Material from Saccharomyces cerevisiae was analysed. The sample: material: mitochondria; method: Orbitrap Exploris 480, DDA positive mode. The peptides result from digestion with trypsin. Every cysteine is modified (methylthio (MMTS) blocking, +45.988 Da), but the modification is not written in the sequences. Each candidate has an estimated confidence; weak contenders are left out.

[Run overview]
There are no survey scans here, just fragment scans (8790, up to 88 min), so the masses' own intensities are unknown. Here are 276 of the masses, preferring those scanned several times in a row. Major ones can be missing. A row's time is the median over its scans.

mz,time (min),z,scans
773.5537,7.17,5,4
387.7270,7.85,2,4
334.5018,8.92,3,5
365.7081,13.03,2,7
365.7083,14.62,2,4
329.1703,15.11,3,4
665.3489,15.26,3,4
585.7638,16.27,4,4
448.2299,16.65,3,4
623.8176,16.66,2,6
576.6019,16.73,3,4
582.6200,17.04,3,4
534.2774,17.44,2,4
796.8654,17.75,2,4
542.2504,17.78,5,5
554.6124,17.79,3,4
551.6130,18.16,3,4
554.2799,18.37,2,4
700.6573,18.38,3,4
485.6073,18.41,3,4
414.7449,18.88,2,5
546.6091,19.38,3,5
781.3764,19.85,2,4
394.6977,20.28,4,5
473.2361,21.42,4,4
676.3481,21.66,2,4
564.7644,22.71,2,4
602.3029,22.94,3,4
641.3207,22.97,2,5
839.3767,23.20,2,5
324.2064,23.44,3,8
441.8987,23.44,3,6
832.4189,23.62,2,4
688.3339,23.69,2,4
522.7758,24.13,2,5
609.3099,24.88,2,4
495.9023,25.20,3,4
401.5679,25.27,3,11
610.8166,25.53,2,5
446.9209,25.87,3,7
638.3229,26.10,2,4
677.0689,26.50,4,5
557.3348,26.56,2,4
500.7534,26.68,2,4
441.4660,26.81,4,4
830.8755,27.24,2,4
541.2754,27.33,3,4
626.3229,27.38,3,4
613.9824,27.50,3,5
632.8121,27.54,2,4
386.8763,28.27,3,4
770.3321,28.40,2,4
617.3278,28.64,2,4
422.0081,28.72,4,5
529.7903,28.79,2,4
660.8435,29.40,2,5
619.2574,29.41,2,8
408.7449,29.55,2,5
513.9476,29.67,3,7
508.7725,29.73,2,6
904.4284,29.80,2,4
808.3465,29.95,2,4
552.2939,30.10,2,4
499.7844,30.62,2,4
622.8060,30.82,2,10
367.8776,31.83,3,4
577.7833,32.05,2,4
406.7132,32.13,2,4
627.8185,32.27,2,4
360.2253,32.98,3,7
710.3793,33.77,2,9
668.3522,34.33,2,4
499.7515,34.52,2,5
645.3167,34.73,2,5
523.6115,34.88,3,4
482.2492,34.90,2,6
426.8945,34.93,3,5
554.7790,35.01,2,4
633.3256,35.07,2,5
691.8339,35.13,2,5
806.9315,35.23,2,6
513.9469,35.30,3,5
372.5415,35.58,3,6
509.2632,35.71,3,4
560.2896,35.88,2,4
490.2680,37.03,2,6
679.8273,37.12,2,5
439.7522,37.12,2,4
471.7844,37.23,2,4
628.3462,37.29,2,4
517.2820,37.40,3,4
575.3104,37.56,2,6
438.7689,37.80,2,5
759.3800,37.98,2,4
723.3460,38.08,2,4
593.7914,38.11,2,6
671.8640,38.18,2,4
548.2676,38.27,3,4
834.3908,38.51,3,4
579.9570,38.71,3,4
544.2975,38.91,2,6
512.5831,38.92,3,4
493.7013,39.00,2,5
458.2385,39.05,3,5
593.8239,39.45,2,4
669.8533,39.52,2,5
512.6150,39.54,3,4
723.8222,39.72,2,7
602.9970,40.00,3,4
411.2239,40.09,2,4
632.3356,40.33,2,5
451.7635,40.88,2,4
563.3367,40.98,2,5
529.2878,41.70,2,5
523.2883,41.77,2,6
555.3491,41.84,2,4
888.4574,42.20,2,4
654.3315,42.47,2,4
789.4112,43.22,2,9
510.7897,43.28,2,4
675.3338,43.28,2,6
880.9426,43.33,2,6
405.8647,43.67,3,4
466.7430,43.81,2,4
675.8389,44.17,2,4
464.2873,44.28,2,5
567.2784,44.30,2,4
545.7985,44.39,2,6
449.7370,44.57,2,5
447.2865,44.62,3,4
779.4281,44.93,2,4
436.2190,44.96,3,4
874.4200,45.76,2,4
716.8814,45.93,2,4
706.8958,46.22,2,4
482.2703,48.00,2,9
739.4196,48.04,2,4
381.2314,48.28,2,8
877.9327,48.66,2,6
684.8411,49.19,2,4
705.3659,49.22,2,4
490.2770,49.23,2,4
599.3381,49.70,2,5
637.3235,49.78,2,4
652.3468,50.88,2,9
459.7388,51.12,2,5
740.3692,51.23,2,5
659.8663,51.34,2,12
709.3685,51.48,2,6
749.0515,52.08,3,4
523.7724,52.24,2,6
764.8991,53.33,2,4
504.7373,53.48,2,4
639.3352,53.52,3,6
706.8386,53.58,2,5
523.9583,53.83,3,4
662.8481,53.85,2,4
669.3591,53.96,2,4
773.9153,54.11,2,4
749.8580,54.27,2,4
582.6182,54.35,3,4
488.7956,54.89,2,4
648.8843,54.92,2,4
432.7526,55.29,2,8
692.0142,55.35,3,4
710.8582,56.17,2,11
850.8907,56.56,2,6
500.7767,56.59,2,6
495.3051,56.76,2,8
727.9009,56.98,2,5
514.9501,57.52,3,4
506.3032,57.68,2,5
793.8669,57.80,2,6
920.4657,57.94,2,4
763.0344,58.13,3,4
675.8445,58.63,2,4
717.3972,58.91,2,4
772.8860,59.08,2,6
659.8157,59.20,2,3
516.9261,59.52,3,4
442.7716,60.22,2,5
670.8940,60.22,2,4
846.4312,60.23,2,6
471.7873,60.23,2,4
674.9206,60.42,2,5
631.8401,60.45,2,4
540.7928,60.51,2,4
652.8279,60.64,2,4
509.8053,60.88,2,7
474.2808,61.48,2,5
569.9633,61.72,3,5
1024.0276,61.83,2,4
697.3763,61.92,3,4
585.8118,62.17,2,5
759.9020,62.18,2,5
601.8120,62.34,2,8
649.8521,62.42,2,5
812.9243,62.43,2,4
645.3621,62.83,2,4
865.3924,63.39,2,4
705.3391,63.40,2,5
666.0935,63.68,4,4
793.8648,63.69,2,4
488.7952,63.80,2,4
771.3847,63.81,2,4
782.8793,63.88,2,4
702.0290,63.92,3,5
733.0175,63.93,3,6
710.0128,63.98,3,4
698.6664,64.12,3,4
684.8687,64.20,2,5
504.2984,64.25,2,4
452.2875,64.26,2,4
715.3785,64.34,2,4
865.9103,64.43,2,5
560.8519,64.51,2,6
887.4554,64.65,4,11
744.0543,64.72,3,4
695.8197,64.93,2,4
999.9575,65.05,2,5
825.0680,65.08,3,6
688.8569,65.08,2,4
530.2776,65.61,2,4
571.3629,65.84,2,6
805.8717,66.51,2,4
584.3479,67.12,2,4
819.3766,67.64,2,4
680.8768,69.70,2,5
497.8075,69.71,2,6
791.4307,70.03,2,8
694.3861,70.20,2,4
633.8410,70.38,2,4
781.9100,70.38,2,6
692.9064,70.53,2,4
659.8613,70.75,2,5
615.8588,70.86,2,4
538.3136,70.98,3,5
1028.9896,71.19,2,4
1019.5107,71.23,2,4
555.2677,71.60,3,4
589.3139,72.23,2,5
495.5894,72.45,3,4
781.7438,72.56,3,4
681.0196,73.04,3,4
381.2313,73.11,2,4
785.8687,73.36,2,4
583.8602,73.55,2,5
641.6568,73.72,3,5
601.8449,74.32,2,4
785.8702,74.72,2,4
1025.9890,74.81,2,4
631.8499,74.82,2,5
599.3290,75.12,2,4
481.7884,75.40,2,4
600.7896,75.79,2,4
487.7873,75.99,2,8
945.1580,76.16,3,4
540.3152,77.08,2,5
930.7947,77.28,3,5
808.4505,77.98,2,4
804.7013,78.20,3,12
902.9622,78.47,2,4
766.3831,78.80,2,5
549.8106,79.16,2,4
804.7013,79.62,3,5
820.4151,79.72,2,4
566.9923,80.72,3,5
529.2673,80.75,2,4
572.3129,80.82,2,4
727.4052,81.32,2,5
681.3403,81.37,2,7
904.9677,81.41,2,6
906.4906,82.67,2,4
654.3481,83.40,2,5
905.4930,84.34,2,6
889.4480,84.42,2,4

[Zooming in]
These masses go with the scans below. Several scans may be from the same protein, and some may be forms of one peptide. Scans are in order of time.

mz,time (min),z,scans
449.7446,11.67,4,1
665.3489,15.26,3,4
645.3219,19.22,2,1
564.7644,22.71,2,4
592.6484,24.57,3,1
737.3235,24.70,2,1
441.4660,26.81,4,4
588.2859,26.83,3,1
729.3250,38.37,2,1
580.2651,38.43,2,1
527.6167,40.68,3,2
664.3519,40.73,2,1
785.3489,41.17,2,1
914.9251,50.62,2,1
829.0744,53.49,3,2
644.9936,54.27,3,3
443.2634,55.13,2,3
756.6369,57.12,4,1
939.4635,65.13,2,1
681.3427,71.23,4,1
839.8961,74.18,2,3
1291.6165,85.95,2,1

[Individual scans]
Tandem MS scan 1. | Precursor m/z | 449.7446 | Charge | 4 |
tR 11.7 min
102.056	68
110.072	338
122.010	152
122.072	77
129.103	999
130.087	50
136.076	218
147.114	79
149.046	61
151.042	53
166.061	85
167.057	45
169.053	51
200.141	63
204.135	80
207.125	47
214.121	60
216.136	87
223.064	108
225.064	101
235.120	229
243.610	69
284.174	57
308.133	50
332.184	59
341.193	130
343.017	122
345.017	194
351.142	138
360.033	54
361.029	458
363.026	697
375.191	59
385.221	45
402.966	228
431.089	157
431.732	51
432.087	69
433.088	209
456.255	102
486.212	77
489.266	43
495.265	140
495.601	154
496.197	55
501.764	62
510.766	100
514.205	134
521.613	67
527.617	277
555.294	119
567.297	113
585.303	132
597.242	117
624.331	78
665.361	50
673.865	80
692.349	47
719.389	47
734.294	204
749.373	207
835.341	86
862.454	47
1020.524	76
Rank 1: SKPHVNIGTIGHVDHGK
Conf.: 99%
Close rivals: none
Source protein: Elongation factor Tu, mitochondrial (TUF1, P02992)
Annotation: y1+ (147.114), y2+ (204.135), y3+ (341.193), y5+ (555.294), y6+ (692.349), y7+ (749.373), y7++ (375.191), y8+ (862.454), y8++ (431.732), y10+ (1020.524), y10++ (510.766), y12++ (624.331), y13++ (673.865), y14+++ (495.265), y15+++ (527.617), b2+ (216.136), b6++ (332.184), y1-H2O+ (129.103), y1-NH3+ (130.087), y10-H2O++ (501.764), b14-H2O++ (719.389), immonium H (110.072), y14+++ 13C (495.601)

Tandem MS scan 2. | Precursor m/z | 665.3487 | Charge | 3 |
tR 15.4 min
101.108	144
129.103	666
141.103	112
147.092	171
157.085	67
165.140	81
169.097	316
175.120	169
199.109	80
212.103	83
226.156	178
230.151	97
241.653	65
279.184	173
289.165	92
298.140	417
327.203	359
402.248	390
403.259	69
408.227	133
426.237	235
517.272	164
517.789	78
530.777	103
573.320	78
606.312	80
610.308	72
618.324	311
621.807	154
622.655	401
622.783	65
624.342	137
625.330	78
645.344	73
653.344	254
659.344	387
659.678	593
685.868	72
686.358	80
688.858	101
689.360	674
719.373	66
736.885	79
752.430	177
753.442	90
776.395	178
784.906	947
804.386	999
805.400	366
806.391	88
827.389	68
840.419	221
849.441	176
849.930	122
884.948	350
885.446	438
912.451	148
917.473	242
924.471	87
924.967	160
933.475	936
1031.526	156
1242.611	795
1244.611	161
Rank 1: KPAEPTKPNNLDATDINR
Conf.: 99%
Close rivals: none
Source protein: 3-hydroxy-3-methylglutaryl-coenzyme A reductase 1 (HMG1, P12683)
Annotation: y1+ (175.120), y2+ (289.165), y3+ (402.248), y4+ (517.272), y5+ (618.324), y6+ (689.360), y7+ (804.386), y8+ (917.473), y9+ (1031.526), y11+ (1242.611), y11++ (621.807), y12++ (685.868), y14++ (784.906), y15++ (849.441), y16++ (884.948), y17++ (933.475), y17+++ (622.655), b2+ (226.156), b4+ (426.237), b6+ (624.342), b7+ (752.430), b12++ (653.344), b13++ (688.858), y14-NH3++ (776.395), y15-H2O++ (840.419), y17-H2O++ (924.471), y17-NH3++ (924.967), b3-H2O+ (279.184), b4-H2O+ (408.227), b10-NH3++ (530.777), a1+ (101.108), p-H2O+++ (659.344), p-NH3+++ (659.678), PA-CO internal (141.103), PA internal (169.097), PT internal (199.109), PN internal (212.103), TK internal (230.151), PAE internal (298.140), PTK internal (327.203), y16++ 13C (885.446)

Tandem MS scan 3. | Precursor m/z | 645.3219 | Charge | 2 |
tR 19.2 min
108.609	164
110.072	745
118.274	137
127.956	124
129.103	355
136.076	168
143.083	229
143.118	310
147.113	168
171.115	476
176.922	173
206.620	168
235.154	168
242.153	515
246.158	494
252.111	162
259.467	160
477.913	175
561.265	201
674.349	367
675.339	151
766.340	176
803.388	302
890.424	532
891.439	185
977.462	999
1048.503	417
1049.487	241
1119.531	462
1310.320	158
Rank 1: VAAASSEIEADAR
Conf.: 99%
Close rivals: none
Source protein: Homoaconitase, mitochondrial (LYS4, P49367)
Annotation: y2+ (246.158), y5+ (561.265), y6+ (674.349), y7+ (803.388), y8+ (890.424), y9+ (977.462), y10+ (1048.503), y11+ (1119.531), b2+ (171.115), b3+ (242.153), a2+ (143.118), AA internal (143.083)

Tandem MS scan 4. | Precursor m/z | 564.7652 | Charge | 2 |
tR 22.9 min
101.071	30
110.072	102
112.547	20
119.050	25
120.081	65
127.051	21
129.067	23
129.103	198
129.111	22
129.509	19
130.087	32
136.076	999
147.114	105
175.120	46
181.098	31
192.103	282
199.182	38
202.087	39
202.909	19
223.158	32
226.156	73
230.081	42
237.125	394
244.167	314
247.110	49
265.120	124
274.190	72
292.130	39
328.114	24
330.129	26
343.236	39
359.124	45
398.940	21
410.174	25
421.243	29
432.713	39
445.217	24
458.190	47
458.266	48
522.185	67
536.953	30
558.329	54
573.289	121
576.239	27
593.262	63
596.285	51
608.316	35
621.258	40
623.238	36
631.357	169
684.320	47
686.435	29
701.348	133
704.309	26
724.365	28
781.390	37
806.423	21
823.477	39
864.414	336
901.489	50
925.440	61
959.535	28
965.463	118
Rank 1: YTYQDDVPK
Conf.: 99%
Close rivals: none
Source protein: Homoaconitase, mitochondrial (LYS4, P49367)
Annotation: y1+ (147.114), y2+ (244.167), y3+ (343.236), y4+ (458.266), y5+ (573.289), y6+ (701.348), y7+ (864.414), y7++ (432.713), y8+ (965.463), b2+ (265.120), y1-H2O+ (129.103), y1-NH3+ (130.087), y2-H2O+ (226.156), y6-NH3+ (684.320), b2-H2O+ (247.110), b3-H2O+ (410.174), a2+ (237.125), YQ internal (292.130), DDV internal (330.129), QDD internal (359.124), QDDV internal (458.190), YQDD internal (522.185), immonium Q (101.071), immonium Y (136.076)

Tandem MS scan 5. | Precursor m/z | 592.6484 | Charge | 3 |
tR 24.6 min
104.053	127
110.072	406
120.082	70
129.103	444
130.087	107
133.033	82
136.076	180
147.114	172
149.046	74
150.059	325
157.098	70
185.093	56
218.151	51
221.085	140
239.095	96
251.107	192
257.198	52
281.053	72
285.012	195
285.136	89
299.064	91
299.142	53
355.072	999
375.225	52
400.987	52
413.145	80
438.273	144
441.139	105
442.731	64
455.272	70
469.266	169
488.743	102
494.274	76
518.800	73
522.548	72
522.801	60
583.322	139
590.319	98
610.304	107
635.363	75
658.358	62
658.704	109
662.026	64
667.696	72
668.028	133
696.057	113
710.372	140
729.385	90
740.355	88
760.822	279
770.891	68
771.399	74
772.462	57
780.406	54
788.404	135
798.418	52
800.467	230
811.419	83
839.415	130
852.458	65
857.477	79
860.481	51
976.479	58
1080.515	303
Rank 1: RGITISTAHVEYETAK
Conf.: 90%
Close rivals: none
Source protein: Elongation factor Tu, mitochondrial (TUF1, P02992)
Annotation: y1+ (147.114), y2+ (218.151), y6+ (740.355), y7+ (839.415), y8+ (976.479), y8++ (488.743), b8+ (800.467), b9++ (469.266), b10++ (518.800), b11++ (583.322), y1-H2O+ (129.103), y1-NH3+ (130.087), b14-H2O++ (770.891), immonium H (110.072), immonium Y (136.076), b14-H2O++ 13C (771.399)

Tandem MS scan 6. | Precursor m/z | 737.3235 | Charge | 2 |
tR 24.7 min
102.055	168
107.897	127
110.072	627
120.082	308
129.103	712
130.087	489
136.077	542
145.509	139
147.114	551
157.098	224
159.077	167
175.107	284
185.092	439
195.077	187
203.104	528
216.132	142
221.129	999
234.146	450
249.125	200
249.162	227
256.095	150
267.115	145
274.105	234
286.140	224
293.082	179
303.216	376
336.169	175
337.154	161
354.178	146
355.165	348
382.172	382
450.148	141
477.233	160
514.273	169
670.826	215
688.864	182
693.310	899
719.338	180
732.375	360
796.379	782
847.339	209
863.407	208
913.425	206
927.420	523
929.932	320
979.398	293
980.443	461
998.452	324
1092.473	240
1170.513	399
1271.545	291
Rank 1: TTTGDAMGM(ox)NMISK
Conf.: 50%
Close rivals: TTTGDAMGMNM(ox)ISK (45%)
Source protein: 3-hydroxy-3-methylglutaryl-coenzyme A reductase 1 (HMG1, P12683) (or a close relative)
Annotation, taking the likeliest candidate: y1+ (147.114), y2+ (234.146), y7+ (796.379), y8+ (927.420), y9+ (998.452), y11+ (1170.513), y12+ (1271.545), b2+ (203.104), y1-H2O+ (129.103), y1-NH3+ (130.087), y2-H2O+ (216.132), y7-CH4SO+ (732.375), y9-H2O+ (980.443), b2-H2O+ (185.092), b3-H2O+ (286.140), a2+ (175.107), TGD-H2O internal (256.095), TGD internal (274.105), MGM(ox)N internal (450.148)

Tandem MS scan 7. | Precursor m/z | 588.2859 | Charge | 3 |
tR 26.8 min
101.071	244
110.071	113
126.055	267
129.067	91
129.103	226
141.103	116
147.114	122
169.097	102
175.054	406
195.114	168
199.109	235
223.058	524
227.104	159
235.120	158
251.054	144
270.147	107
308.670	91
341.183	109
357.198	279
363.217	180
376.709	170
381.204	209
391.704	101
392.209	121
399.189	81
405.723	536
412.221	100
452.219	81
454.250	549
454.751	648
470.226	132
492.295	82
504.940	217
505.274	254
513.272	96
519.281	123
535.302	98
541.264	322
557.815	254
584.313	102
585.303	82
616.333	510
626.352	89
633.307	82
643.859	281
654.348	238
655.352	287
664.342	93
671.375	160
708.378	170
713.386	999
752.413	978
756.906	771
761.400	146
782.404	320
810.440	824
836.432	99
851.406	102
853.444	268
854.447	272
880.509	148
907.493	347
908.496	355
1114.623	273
Rank 1: TCPETAPHKPYVAFR
Conf.: 99%
Close rivals: none
Source protein: Ferrochelatase, mitochondrial (HEM15, P16622)
Annotation: y4+ (492.295), y6+ (752.413), y6++ (376.709), y7+ (880.509), y9+ (1114.623), y9++ (557.815), y11++ (643.859), y12++ (708.378), y13++ (756.906), y13+++ (504.940), b2+ (251.054), a2+ (223.058), TAP internal (270.147), PHK internal (363.217), PETA internal (399.189), PETAPH internal (633.307), immonium H (110.071), y13+++ 13C (505.274)

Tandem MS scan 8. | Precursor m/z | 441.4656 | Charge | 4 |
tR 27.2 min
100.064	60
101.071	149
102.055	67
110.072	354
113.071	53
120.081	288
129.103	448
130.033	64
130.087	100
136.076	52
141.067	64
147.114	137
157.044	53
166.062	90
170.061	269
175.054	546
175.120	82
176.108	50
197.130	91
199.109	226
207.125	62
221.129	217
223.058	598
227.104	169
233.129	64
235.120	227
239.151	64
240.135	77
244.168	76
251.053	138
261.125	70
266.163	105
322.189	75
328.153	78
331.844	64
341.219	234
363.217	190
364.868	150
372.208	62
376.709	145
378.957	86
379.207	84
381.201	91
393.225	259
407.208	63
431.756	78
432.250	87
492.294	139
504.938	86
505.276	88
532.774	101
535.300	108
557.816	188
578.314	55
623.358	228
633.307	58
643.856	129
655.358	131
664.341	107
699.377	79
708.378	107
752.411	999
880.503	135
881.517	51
The same neutral mass as scan 7, at another charge and at about the same time. The peaks in common include scan 7's y4+, y6+, y6++, y7+, y9++, y11++, y12++ and y13+++.
Rank 1: TCPETAPHKPYVAFR
Conf.: 99%
Close rivals: none
Source protein: Ferrochelatase, mitochondrial (HEM15, P16622)
Annotation: y1+ (175.120), y2+ (322.189), y3+ (393.225), y4+ (492.294), y5+ (655.358), y6+ (752.411), y6++ (376.709), y7+ (880.503), y9++ (557.816), y9+++ (372.208), y11++ (643.856), y12++ (708.378), y13+++ (504.938), y13++++ (378.957), b2+ (251.053), y12-H2O++ (699.377), a2+ (223.058), PE-CO internal (199.109), PH-CO internal (207.125), PE internal (227.104), PY-CO internal (233.129), PH internal (235.120), PY internal (261.125), HK internal (266.163), PET internal (328.153), PHK internal (363.217), TAPH internal (407.208), immonium E (102.055), immonium H (110.072), immonium F (120.081), immonium Y (136.076), y13++++ 13C (379.207), y13+++ 13C (505.276)

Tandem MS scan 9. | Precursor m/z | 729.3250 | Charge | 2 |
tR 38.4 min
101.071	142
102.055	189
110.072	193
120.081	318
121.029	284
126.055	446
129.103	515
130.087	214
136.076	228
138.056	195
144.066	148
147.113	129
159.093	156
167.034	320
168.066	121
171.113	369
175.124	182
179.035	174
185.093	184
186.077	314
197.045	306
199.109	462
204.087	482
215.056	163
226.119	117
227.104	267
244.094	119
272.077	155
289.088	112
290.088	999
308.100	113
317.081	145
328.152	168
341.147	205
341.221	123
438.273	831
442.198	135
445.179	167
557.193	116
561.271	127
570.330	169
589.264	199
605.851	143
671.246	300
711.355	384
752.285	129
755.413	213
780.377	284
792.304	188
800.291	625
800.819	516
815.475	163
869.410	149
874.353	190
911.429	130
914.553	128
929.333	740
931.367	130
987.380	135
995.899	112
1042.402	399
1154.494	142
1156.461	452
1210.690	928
Rank 1: TTTGDAMGMNMISK
Conf.: 90%
Close rivals: none
Source protein: 3-hydroxy-3-methylglutaryl-coenzyme A reductase 1 (HMG1, P12683) (or a close relative)
Annotation: y1+ (147.113), y7+ (780.377), y8+ (911.429), y11+ (1154.494), y1-H2O+ (129.103), y1-NH3+ (130.087), b2-H2O+ (185.093)

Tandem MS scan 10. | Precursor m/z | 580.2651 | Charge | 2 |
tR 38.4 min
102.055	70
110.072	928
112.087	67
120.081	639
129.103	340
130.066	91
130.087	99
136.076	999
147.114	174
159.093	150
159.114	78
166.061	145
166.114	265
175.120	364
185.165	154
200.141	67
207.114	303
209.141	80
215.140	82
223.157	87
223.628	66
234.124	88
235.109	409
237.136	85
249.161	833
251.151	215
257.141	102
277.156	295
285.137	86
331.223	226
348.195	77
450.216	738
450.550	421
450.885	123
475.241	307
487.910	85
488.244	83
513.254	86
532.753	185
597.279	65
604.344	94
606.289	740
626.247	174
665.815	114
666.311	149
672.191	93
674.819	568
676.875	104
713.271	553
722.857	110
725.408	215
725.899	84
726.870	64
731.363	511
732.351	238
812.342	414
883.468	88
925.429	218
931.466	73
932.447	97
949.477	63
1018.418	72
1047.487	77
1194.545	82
Rank 1: AYLVSCTNSR
Conf.: 99%
Close rivals: none
Source protein: Homoaconitase, mitochondrial (LYS4, P49367)
Annotation: y1+ (175.120), y5+ (626.247), y6+ (713.271), y7+ (812.342), y8+ (925.429), b2+ (235.109), b3+ (348.195), a2+ (207.114), immonium R-NH3 (112.087), immonium Y (136.076)

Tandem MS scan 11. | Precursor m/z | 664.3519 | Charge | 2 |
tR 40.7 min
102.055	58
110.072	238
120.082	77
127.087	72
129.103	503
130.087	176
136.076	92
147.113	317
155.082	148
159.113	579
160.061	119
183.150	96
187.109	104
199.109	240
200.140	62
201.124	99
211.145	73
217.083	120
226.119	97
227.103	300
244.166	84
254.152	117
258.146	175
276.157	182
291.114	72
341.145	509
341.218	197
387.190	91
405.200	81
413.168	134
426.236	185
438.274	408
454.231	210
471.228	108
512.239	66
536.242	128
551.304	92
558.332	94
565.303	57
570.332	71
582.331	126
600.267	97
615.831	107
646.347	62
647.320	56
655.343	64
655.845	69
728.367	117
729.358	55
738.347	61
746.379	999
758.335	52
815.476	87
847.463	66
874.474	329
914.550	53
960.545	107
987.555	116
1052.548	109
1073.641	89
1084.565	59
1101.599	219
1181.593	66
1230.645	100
Rank 1: PENLKPLMEEK
Conf.: 99%
Close rivals: none
Source protein: Elongation factor G, mitochondrial (MEF1, P25039)
Annotation: y1+ (147.113), y2+ (276.157), y3+ (405.200), y4+ (536.242), y6+ (746.379), y7+ (874.474), y8+ (987.555), y9+ (1101.599), y9++ (551.304), y10+ (1230.645), y10++ (615.831), b2+ (227.103), b3+ (341.145), b4+ (454.231), b5+ (582.331), b9+ (1052.548), b10+ (1181.593), y1-H2O+ (129.103), y1-NH3+ (130.087), y2-H2O+ (258.146), y3-H2O+ (387.190), y6-H2O+ (728.367), y6-NH3+ (729.358), y9-NH3+ (1084.565), b5-NH3+ (565.303), a2+ (199.109), a4+ (426.236), p-H2O++ (655.343), p-NH3++ (655.845), PL-CO internal (183.150), PL internal (211.145), PLME internal (471.228), immonium E (102.055)

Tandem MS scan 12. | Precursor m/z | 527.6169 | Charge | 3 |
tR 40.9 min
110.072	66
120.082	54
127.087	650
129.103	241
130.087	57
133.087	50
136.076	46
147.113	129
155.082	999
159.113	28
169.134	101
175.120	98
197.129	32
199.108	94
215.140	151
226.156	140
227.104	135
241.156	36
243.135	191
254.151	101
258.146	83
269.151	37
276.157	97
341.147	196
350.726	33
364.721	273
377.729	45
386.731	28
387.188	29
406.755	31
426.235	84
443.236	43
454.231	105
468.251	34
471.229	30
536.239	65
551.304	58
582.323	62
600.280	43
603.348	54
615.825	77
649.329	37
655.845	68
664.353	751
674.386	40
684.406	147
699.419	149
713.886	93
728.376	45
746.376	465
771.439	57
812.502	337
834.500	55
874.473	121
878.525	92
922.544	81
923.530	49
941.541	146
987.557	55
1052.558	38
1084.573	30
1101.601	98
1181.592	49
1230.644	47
Against scan 11, the neutral mass is about 253.14 Da heavier. Shared peaks include scan 11's y4+, y6+, y7+, y8+, y9+, y9++, y10+ and y10++.
Rank 1: GPVPENLKPLMEEK
Conf.: 99%
Close rivals: none
Source protein: Elongation factor G, mitochondrial (MEF1, P25039)
Annotation: y1+ (147.113), y2+ (276.157), y4+ (536.239), y5+ (649.329), y6+ (746.376), y7+ (874.473), y8+ (987.557), y9+ (1101.601), y9++ (551.304), y10+ (1230.644), y10++ (615.825), y11++ (664.353), y11+++ (443.236), y12++ (713.886), b2+ (155.082), b3+ (254.151), y1-H2O+ (129.103), y1-NH3+ (130.087), y2-H2O+ (258.146), y3-H2O+ (387.188), y9-NH3+ (1084.573), y11-NH3++ (655.845), a2+ (127.087), a3+ (226.156), PV-CO internal (169.134), PV internal (197.129), PE-CO internal (199.108), PE internal (227.104), PEN internal (341.147), PENL internal (454.231), PLME internal (471.229), PENLK internal (582.323)

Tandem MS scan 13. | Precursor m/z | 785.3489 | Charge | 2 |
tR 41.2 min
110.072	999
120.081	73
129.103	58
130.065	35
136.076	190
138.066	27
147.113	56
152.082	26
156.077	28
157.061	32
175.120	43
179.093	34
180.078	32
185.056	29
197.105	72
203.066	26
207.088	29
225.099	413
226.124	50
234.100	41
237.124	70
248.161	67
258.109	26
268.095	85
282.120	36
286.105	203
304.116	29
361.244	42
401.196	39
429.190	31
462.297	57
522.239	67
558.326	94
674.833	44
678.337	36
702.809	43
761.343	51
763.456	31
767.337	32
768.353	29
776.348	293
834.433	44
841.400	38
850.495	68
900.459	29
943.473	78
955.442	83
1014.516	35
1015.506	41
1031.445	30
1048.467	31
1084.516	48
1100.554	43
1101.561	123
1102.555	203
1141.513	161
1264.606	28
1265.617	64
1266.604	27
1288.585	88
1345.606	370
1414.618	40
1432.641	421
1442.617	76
Rank 1: HSGFGENYRPQMF
Conf.: 99%
Close rivals: none
Source protein: Elongation factor Tu, mitochondrial (TUF1, P02992)
Annotation: y4+ (522.239), y5+ (678.337), y6+ (841.400), y7+ (955.442), y9+ (1141.513), y10+ (1288.585), y11+ (1345.606), y12+ (1432.641), b2+ (225.099), b3+ (282.120), b4+ (429.190), b9+ (1048.467), b12++ (702.809), y12-H2O+ (1414.618), b2-H2O+ (207.088), b9-NH3+ (1031.445), a2+ (197.105), a4+ (401.196), p-H2O++ (776.348), immonium H (110.072), immonium F (120.081), immonium Y (136.076)

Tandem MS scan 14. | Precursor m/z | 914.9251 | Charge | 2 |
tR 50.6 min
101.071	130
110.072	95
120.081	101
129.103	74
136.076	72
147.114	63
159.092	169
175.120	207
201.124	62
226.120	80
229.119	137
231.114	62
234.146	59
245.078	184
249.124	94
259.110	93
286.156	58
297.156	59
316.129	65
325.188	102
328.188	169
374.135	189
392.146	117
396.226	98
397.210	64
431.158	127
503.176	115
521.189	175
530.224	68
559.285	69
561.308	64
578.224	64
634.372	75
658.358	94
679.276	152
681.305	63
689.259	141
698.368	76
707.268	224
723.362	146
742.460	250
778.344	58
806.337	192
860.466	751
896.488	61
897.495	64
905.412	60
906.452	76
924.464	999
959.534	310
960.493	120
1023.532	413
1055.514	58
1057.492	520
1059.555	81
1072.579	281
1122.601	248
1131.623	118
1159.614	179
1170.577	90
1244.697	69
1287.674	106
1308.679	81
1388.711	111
Rank 1: EFDEWVVPEHM(ox)LGPK
Conf.: 90%
Close rivals: none
Source protein: Fumarate hydratase, mitochondrial (FUM1, P08417)
Annotation: y1+ (147.114), y5+ (561.308), y6+ (698.368), y8+ (924.464), y9+ (1023.532), y10+ (1122.601), y11+ (1308.679), b3+ (392.146), b4+ (521.189), b5+ (707.268), b6+ (806.337), b7+ (905.412), y1-H2O+ (129.103), y6-CH4SO+ (634.372), y8-CH4SO+ (860.466), y8-H2O+ (906.452), y9-CH4SO+ (959.534), b2-H2O+ (259.110), b3-H2O+ (374.135), b4-H2O+ (503.176), b5-H2O+ (689.259), a2+ (249.124), a5+ (679.276), a6+ (778.344), DEW internal (431.158), DEWV internal (530.224), FDEW internal (578.224), PEHM(ox)LG internal (681.305), immonium H (110.072), immonium F (120.081), immonium W (159.092)

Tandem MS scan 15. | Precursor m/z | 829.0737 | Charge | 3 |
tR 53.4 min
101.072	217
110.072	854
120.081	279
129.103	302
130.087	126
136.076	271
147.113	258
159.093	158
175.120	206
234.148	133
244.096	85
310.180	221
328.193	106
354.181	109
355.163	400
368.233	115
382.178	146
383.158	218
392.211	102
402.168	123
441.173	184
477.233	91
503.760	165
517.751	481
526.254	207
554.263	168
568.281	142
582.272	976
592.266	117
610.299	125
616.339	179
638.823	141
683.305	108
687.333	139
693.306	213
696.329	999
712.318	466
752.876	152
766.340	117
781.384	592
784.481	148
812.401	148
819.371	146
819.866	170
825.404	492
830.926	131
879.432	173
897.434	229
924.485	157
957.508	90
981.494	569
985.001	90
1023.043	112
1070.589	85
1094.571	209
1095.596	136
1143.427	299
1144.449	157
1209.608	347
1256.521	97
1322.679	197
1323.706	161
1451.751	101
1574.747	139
Rank 1: TSDHIETLHEIDLGVIGESEYK
Conf.: 99%
Close rivals: none
Source protein: Ferrochelatase, mitochondrial (HEM15, P16622)
Annotation: y1+ (147.113), y2+ (310.180), y4+ (526.254), y6+ (712.318), y7+ (825.404), y8+ (924.485), y9+ (981.494), y10+ (1094.571), y11+ (1209.608), y12+ (1322.679), y13+ (1451.751), y18++ (1023.043), b4+ (441.173), b5+ (554.263), b6+ (683.305), b8+ (897.434), b9++ (517.751), b10++ (582.272), b11++ (638.823), b12++ (696.329), b13++ (752.876), b14++ (781.384), b15++ (830.926), y1-H2O+ (129.103), y1-NH3+ (130.087), b7-H2O+ (766.340), b8-H2O+ (879.432), b12-H2O++ (687.333), immonium H (110.072), immonium Y (136.076)

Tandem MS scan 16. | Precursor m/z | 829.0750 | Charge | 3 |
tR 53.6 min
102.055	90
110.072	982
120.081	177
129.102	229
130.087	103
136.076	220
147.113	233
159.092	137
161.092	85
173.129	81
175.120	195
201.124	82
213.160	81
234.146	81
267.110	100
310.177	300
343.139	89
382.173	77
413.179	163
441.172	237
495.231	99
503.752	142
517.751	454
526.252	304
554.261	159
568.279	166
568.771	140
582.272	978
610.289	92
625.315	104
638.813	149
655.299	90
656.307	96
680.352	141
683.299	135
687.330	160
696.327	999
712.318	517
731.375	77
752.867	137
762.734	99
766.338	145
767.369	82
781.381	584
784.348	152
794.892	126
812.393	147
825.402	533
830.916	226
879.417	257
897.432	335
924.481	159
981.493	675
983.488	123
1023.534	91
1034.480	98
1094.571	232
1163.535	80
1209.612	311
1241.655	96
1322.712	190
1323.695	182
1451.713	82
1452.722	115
The same precursor as scan 15 and at about the same time. Recurring here: scan 15's y2+, y4+, y6+, y7+, y8+, y9+, y10+ and y11+.
Rank 1: TSDHIETLHEIDLGVIGESEYK
Conf.: 99%
Close rivals: none
Source protein: Ferrochelatase, mitochondrial (HEM15, P16622)
Annotation: y1+ (147.113), y2+ (310.177), y4+ (526.252), y5+ (655.299), y6+ (712.318), y7+ (825.402), y8+ (924.481), y9+ (981.493), y10+ (1094.571), y11+ (1209.612), y14++ (794.892), b4+ (441.172), b5+ (554.261), b6+ (683.299), b7+ (784.348), b8+ (897.432), b9++ (517.751), b10+ (1163.535), b10++ (582.272), b11++ (638.813), b12++ (696.327), b13++ (752.867), b14++ (781.381), b15++ (830.916), y1-H2O+ (129.102), y1-NH3+ (130.087), b7-H2O+ (766.338), b8-H2O+ (879.417), b12-H2O++ (687.330), a2+ (161.092), a4+ (413.179), VI internal (213.160), HE internal (267.110), immonium E (102.055), immonium H (110.072), immonium Y (136.076)

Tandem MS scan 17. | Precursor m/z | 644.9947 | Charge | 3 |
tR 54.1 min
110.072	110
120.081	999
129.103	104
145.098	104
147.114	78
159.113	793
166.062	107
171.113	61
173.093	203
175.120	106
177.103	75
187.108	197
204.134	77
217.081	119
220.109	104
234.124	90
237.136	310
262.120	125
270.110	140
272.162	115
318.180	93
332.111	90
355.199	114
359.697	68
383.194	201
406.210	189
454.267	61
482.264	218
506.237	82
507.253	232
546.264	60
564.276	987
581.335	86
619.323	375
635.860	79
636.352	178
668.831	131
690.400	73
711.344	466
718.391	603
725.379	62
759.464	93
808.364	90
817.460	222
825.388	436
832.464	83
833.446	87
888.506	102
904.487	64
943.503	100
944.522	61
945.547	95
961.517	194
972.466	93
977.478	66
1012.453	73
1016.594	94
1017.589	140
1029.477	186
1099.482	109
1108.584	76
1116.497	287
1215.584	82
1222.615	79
Rank 1: VHPGDIVVSGFNFGTGSSR
Conf.: 90%
Close rivals: none
Source protein: Homoaconitase, mitochondrial (LYS4, P49367)
Annotation: y1+ (175.120), y4+ (406.210), y5+ (507.253), y6+ (564.276), y7+ (711.344), y8+ (825.388), y9+ (972.466), y10+ (1029.477), y12+ (1215.584), b2+ (237.136), b5+ (506.237), b6+ (619.323), b7+ (718.391), b7++ (359.697), b8+ (817.460), b9+ (904.487), b10+ (961.517), b11+ (1108.584), y6-H2O+ (546.264), y8-NH3+ (808.364), y10-NH3+ (1012.453), y11-NH3+ (1099.482), b10-H2O+ (943.503), a7+ (690.400), VS-CO internal (159.113), VS internal (187.108), FN-CO internal (234.124), FN internal (262.120), PGD internal (270.110), PGDI internal (383.194), PGDIV internal (482.264), PGDIVV internal (581.335), immonium H (110.072), immonium F (120.081)

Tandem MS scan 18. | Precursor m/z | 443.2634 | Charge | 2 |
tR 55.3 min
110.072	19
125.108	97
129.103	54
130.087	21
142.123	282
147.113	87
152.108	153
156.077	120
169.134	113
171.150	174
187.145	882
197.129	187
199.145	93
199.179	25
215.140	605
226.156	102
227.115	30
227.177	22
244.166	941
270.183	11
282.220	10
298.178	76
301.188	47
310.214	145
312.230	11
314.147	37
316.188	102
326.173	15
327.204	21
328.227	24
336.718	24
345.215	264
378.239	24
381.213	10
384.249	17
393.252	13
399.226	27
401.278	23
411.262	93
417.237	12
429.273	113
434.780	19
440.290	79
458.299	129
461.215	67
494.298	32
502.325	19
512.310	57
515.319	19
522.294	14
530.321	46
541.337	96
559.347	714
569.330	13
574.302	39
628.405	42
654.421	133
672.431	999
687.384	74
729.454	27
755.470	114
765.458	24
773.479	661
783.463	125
Rank 1: VVLLFSAH
Conf.: 80%
Close rivals: none
Source protein: Ferrochelatase, mitochondrial (HEM15, P16622), if the peptide is right
Annotation: y1+ (156.077), y2+ (227.115), y3+ (314.147), y4+ (461.215), y5+ (574.302), y6+ (687.384), b2+ (199.145), b3+ (312.230), a2+ (171.150), immonium H (110.072)

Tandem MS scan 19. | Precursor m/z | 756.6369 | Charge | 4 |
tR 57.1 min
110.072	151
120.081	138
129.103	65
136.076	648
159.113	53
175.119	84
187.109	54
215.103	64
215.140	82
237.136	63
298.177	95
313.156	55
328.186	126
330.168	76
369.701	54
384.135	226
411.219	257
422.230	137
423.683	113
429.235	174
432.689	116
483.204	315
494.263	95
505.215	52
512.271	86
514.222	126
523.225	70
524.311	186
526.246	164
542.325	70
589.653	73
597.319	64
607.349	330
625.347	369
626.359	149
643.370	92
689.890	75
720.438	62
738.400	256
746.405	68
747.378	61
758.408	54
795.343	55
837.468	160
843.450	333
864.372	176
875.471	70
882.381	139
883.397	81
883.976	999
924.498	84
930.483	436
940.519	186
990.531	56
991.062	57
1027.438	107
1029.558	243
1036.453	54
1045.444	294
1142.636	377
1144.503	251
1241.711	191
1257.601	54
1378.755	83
Rank 1: DMHVPNTSYVIPAGYHVLVSPGYTHLR
Conf.: 99%
Close rivals: none
Source protein: Lanosterol 14-alpha demethylase CYP51 (ERG11, P10614)
Annotation: y1+ (175.119), y6+ (746.405), y7+ (843.450), y7++ (422.230), y8+ (930.483), y9+ (1029.558), y10+ (1142.636), y11+ (1241.711), y12+ (1378.755), y12++ (689.890), y16++ (883.976), y16+++ (589.653), y17++ (940.519), b3+ (384.135), b4+ (483.204), b7+ (795.343), b8+ (882.381), b9+ (1045.444), b9++ (523.225), b10+ (1144.503), b11+ (1257.601), y16-NH3++ (875.471), b8-H2O+ (864.372), b8-H2O++ (432.689), b9-H2O+ (1027.438), b9-H2O++ (514.222), b16-NH3++ (883.397), VS-CO internal (159.113), VS internal (187.109), HV internal (237.136), PAGYH internal (526.246), immonium H (110.072), immonium Y (136.076)

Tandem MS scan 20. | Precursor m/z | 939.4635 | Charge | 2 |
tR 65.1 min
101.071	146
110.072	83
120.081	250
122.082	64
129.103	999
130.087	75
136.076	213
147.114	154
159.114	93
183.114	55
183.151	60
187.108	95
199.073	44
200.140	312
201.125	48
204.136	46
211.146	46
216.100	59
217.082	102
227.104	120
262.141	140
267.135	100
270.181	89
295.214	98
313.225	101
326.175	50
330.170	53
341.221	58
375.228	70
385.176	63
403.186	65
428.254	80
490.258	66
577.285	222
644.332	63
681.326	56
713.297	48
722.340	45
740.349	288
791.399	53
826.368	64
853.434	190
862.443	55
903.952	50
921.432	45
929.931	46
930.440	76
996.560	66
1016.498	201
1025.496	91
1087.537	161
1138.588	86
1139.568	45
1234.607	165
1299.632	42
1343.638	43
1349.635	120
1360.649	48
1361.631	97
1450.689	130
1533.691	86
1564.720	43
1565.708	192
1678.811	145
Rank 1: AKLDTDFAYLYSDLDK
Conf.: 99%
Close rivals: none
Source protein: Lanosterol 14-alpha demethylase CYP51 (ERG11, P10614)
Annotation: y1+ (147.114), y2+ (262.141), y3+ (375.228), y4+ (490.258), y5+ (577.285), y6+ (740.349), y7+ (853.434), y8+ (1016.498), y9+ (1087.537), y10+ (1234.607), y11+ (1349.635), y12+ (1450.689), y13+ (1565.708), y14+ (1678.811), y15++ (903.952), b2+ (200.140), b3+ (313.225), b4+ (428.254), b6+ (644.332), b7+ (791.399), b8+ (862.443), b9+ (1025.496), b10+ (1138.588), y1-H2O+ (129.103), y1-NH3+ (130.087), y6-H2O+ (722.340), b2-NH3+ (183.114), b3-H2O+ (295.214), DT-H2O internal (199.073), DT internal (217.082), LDT internal (330.170), immonium F (120.081), immonium Y (136.076)

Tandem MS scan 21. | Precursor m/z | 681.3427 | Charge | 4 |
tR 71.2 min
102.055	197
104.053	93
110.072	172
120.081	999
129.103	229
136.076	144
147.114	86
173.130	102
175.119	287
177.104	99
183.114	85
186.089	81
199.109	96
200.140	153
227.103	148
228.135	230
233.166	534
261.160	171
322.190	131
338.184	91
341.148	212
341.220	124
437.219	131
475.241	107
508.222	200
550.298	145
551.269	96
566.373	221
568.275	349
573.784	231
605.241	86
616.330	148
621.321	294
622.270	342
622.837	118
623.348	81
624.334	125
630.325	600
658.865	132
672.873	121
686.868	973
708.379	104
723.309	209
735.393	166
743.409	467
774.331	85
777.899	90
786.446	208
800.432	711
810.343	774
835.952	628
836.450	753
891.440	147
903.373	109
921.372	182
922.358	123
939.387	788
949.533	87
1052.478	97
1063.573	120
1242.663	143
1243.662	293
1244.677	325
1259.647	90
Rank 1: ALHDISGIDHSLILNALESTNSMDR
Conf.: 99%
Close rivals: none
Source protein: Arginine--tRNA ligase, mitochondrial (MSR1, P38714)
Annotation: y1+ (175.119), y4+ (508.222), y5+ (622.270), y6+ (723.309), y7+ (810.343), y8+ (939.387), y9+ (1052.478), b3+ (322.190), b4+ (437.219), b5+ (550.298), b11++ (573.784), b12+ (1259.647), b12++ (630.325), b13++ (686.868), b14++ (743.409), b15++ (800.432), b16++ (835.952), y5-NH3+ (605.241), y8-H2O+ (921.372), y8-NH3+ (922.358), b12-H2O++ (621.321), NA internal (186.089), LN-CO internal (200.140), LN internal (228.135), HSL internal (338.184), ILN internal (341.220), immonium E (102.055), immonium M (104.053), immonium H (110.072), b16++ 13C (836.450)

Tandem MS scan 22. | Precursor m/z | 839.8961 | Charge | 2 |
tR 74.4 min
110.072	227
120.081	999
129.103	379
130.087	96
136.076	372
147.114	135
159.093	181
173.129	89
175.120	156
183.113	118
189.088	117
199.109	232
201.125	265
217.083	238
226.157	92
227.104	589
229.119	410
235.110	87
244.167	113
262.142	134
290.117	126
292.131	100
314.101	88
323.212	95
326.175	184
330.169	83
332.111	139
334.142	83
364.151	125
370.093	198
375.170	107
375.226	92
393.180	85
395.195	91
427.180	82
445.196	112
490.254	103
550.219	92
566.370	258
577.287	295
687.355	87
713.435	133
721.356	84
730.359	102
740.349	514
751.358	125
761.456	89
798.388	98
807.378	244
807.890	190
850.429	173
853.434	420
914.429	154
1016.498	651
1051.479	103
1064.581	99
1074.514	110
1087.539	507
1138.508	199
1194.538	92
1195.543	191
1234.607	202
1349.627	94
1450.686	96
Against scan 20, the neutral mass is about 199.13 Da lighter. Shared peaks include scan 20's y5+, y6+, y7+, y8+, y9+, y10+, y11+ and y12+. Moved by the same mass: that scan's b4+ to 229.119 (b2+ here), b6+ to 445.196 (b4+ here).
Rank 1: LDTDFAYLYSDLDK
Conf.: 99%
Close rivals: none
Source protein: Lanosterol 14-alpha demethylase CYP51 (ERG11, P10614)
Annotation: y1+ (147.114), y2+ (262.142), y3+ (375.226), y4+ (490.254), y5+ (577.287), y6+ (740.349), y7+ (853.434), y8+ (1016.498), y9+ (1087.539), y10+ (1234.607), y11+ (1349.627), y12+ (1450.686), b2+ (229.119), b3+ (330.169), b4+ (445.196), y1-H2O+ (129.103), y1-NH3+ (130.087), a2+ (201.125), DT-CO internal (189.088), DT internal (217.083), AY internal (235.110), DTD-H2O internal (314.101), DTD internal (332.111), DFA internal (334.142), TDF internal (364.151), immonium F (120.081), immonium Y (136.076)

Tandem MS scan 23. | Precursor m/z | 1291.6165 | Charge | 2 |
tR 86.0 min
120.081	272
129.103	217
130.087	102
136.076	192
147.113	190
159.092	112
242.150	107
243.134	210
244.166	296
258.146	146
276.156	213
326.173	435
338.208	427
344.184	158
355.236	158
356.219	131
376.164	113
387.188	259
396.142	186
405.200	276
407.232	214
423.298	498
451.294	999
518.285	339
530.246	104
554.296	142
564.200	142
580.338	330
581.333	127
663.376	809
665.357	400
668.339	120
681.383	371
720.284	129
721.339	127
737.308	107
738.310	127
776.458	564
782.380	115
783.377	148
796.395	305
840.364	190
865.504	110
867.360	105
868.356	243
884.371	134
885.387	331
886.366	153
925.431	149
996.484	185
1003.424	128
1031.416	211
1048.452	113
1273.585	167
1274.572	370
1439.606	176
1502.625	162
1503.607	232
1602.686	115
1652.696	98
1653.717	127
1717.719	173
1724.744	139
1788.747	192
Rank 1: QLLIETLADVDDEMAEMFLEEK
Conf.: 99%
Close rivals: none
Source protein: Elongation factor G, mitochondrial (MEF1, P25039)
Annotation: y1+ (147.113), y2+ (276.156), y3+ (405.200), y4+ (518.285), y5+ (665.357), y6+ (796.395), y7+ (925.431), y8+ (996.484), y15++ (886.366), b2+ (242.150), b3+ (355.236), y1-H2O+ (129.103), y1-NH3+ (130.087), y2-H2O+ (258.146), y3-H2O+ (387.188), b3-NH3+ (338.208), b4-NH3+ (451.294), b5-NH3+ (580.338), b6-NH3+ (681.383), b8-NH3+ (865.504), IET-H2O internal (326.173), IET internal (344.184), LIE internal (356.219), immonium F (120.081)

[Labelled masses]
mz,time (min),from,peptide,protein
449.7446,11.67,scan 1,SKPHVNIGTIGHVDHGK,TUF1
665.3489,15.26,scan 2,KPAEPTKPNNLDATDINR,HMG1
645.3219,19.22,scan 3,VAAASSEIEADAR,LYS4
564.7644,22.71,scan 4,YTYQDDVPK,LYS4
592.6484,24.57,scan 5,RGITISTAHVEYETAK,TUF1
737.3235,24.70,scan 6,TTTGDAMGM(ox)NMISK (site uncertain),HMG1 (or a close relative)
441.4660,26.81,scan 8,TCPETAPHKPYVAFR,HEM15
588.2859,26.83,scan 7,TCPETAPHKPYVAFR,HEM15
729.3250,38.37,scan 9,TTTGDAMGMNMISK,HMG1 (or a close relative)
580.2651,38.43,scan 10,AYLVSCTNSR,LYS4
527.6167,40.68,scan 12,GPVPENLKPLMEEK,MEF1
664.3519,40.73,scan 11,PENLKPLMEEK,MEF1
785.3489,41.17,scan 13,HSGFGENYRPQMF,TUF1
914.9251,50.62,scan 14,EFDEWVVPEHM(ox)LGPK,FUM1
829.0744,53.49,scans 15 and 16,TSDHIETLHEIDLGVIGESEYK,HEM15
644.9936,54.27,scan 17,VHPGDIVVSGFNFGTGSSR,LYS4
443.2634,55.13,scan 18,VVLLFSAH (uncertain),"HEM15, if the peptide is right"
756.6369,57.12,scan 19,DMHVPNTSYVIPAGYHVLVSPGYTHLR,ERG11
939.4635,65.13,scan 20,AKLDTDFAYLYSDLDK,ERG11
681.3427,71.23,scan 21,ALHDISGIDHSLILNALESTNSMDR,MSR1
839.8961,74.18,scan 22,LDTDFAYLYSDLDK,ERG11
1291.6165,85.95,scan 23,QLLIETLADVDDEMAEMFLEEK,MEF1

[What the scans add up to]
- Scans 1, 5 and 13: 3 peptides of Elongation factor Tu, mitochondrial (TUF1, P02992). These scans cover residues 45-61, 95-110 and 359-371 of its 437 residues.
- Scans 2, 6 and 9: 2 peptides of 3-hydroxy-3-methylglutaryl-coenzyme A reductase 1 (HMG1, P12683). These scans cover residues 804-817 and 1026-1043 of its 1054 residues. 1 of the peptides could also come from a close relative.
- Scans 3, 4, 10 and 17: 4 peptides of Homoaconitase, mitochondrial (LYS4, P49367). These scans cover residues 335-344, 375-387, 534-542 and 561-579 of its 693 residues.
- Scans 7, 8, 15 and 16: 2 peptides of Ferrochelatase, mitochondrial (HEM15, P16622). These scans cover residues 122-136 and 309-330 of its 393 residues. Scan 18 may belong here too.
- Scans 11, 12 and 23: 3 peptides of Elongation factor G, mitochondrial (MEF1, P25039). These scans cover residues 264-277 and 279-300 of its 761 residues.
- Scans 19, 20 and 22: 3 peptides of Lanosterol 14-alpha demethylase CYP51 (ERG11, P10614). These scans cover residues 219-234 and 390-416 of its 530 residues.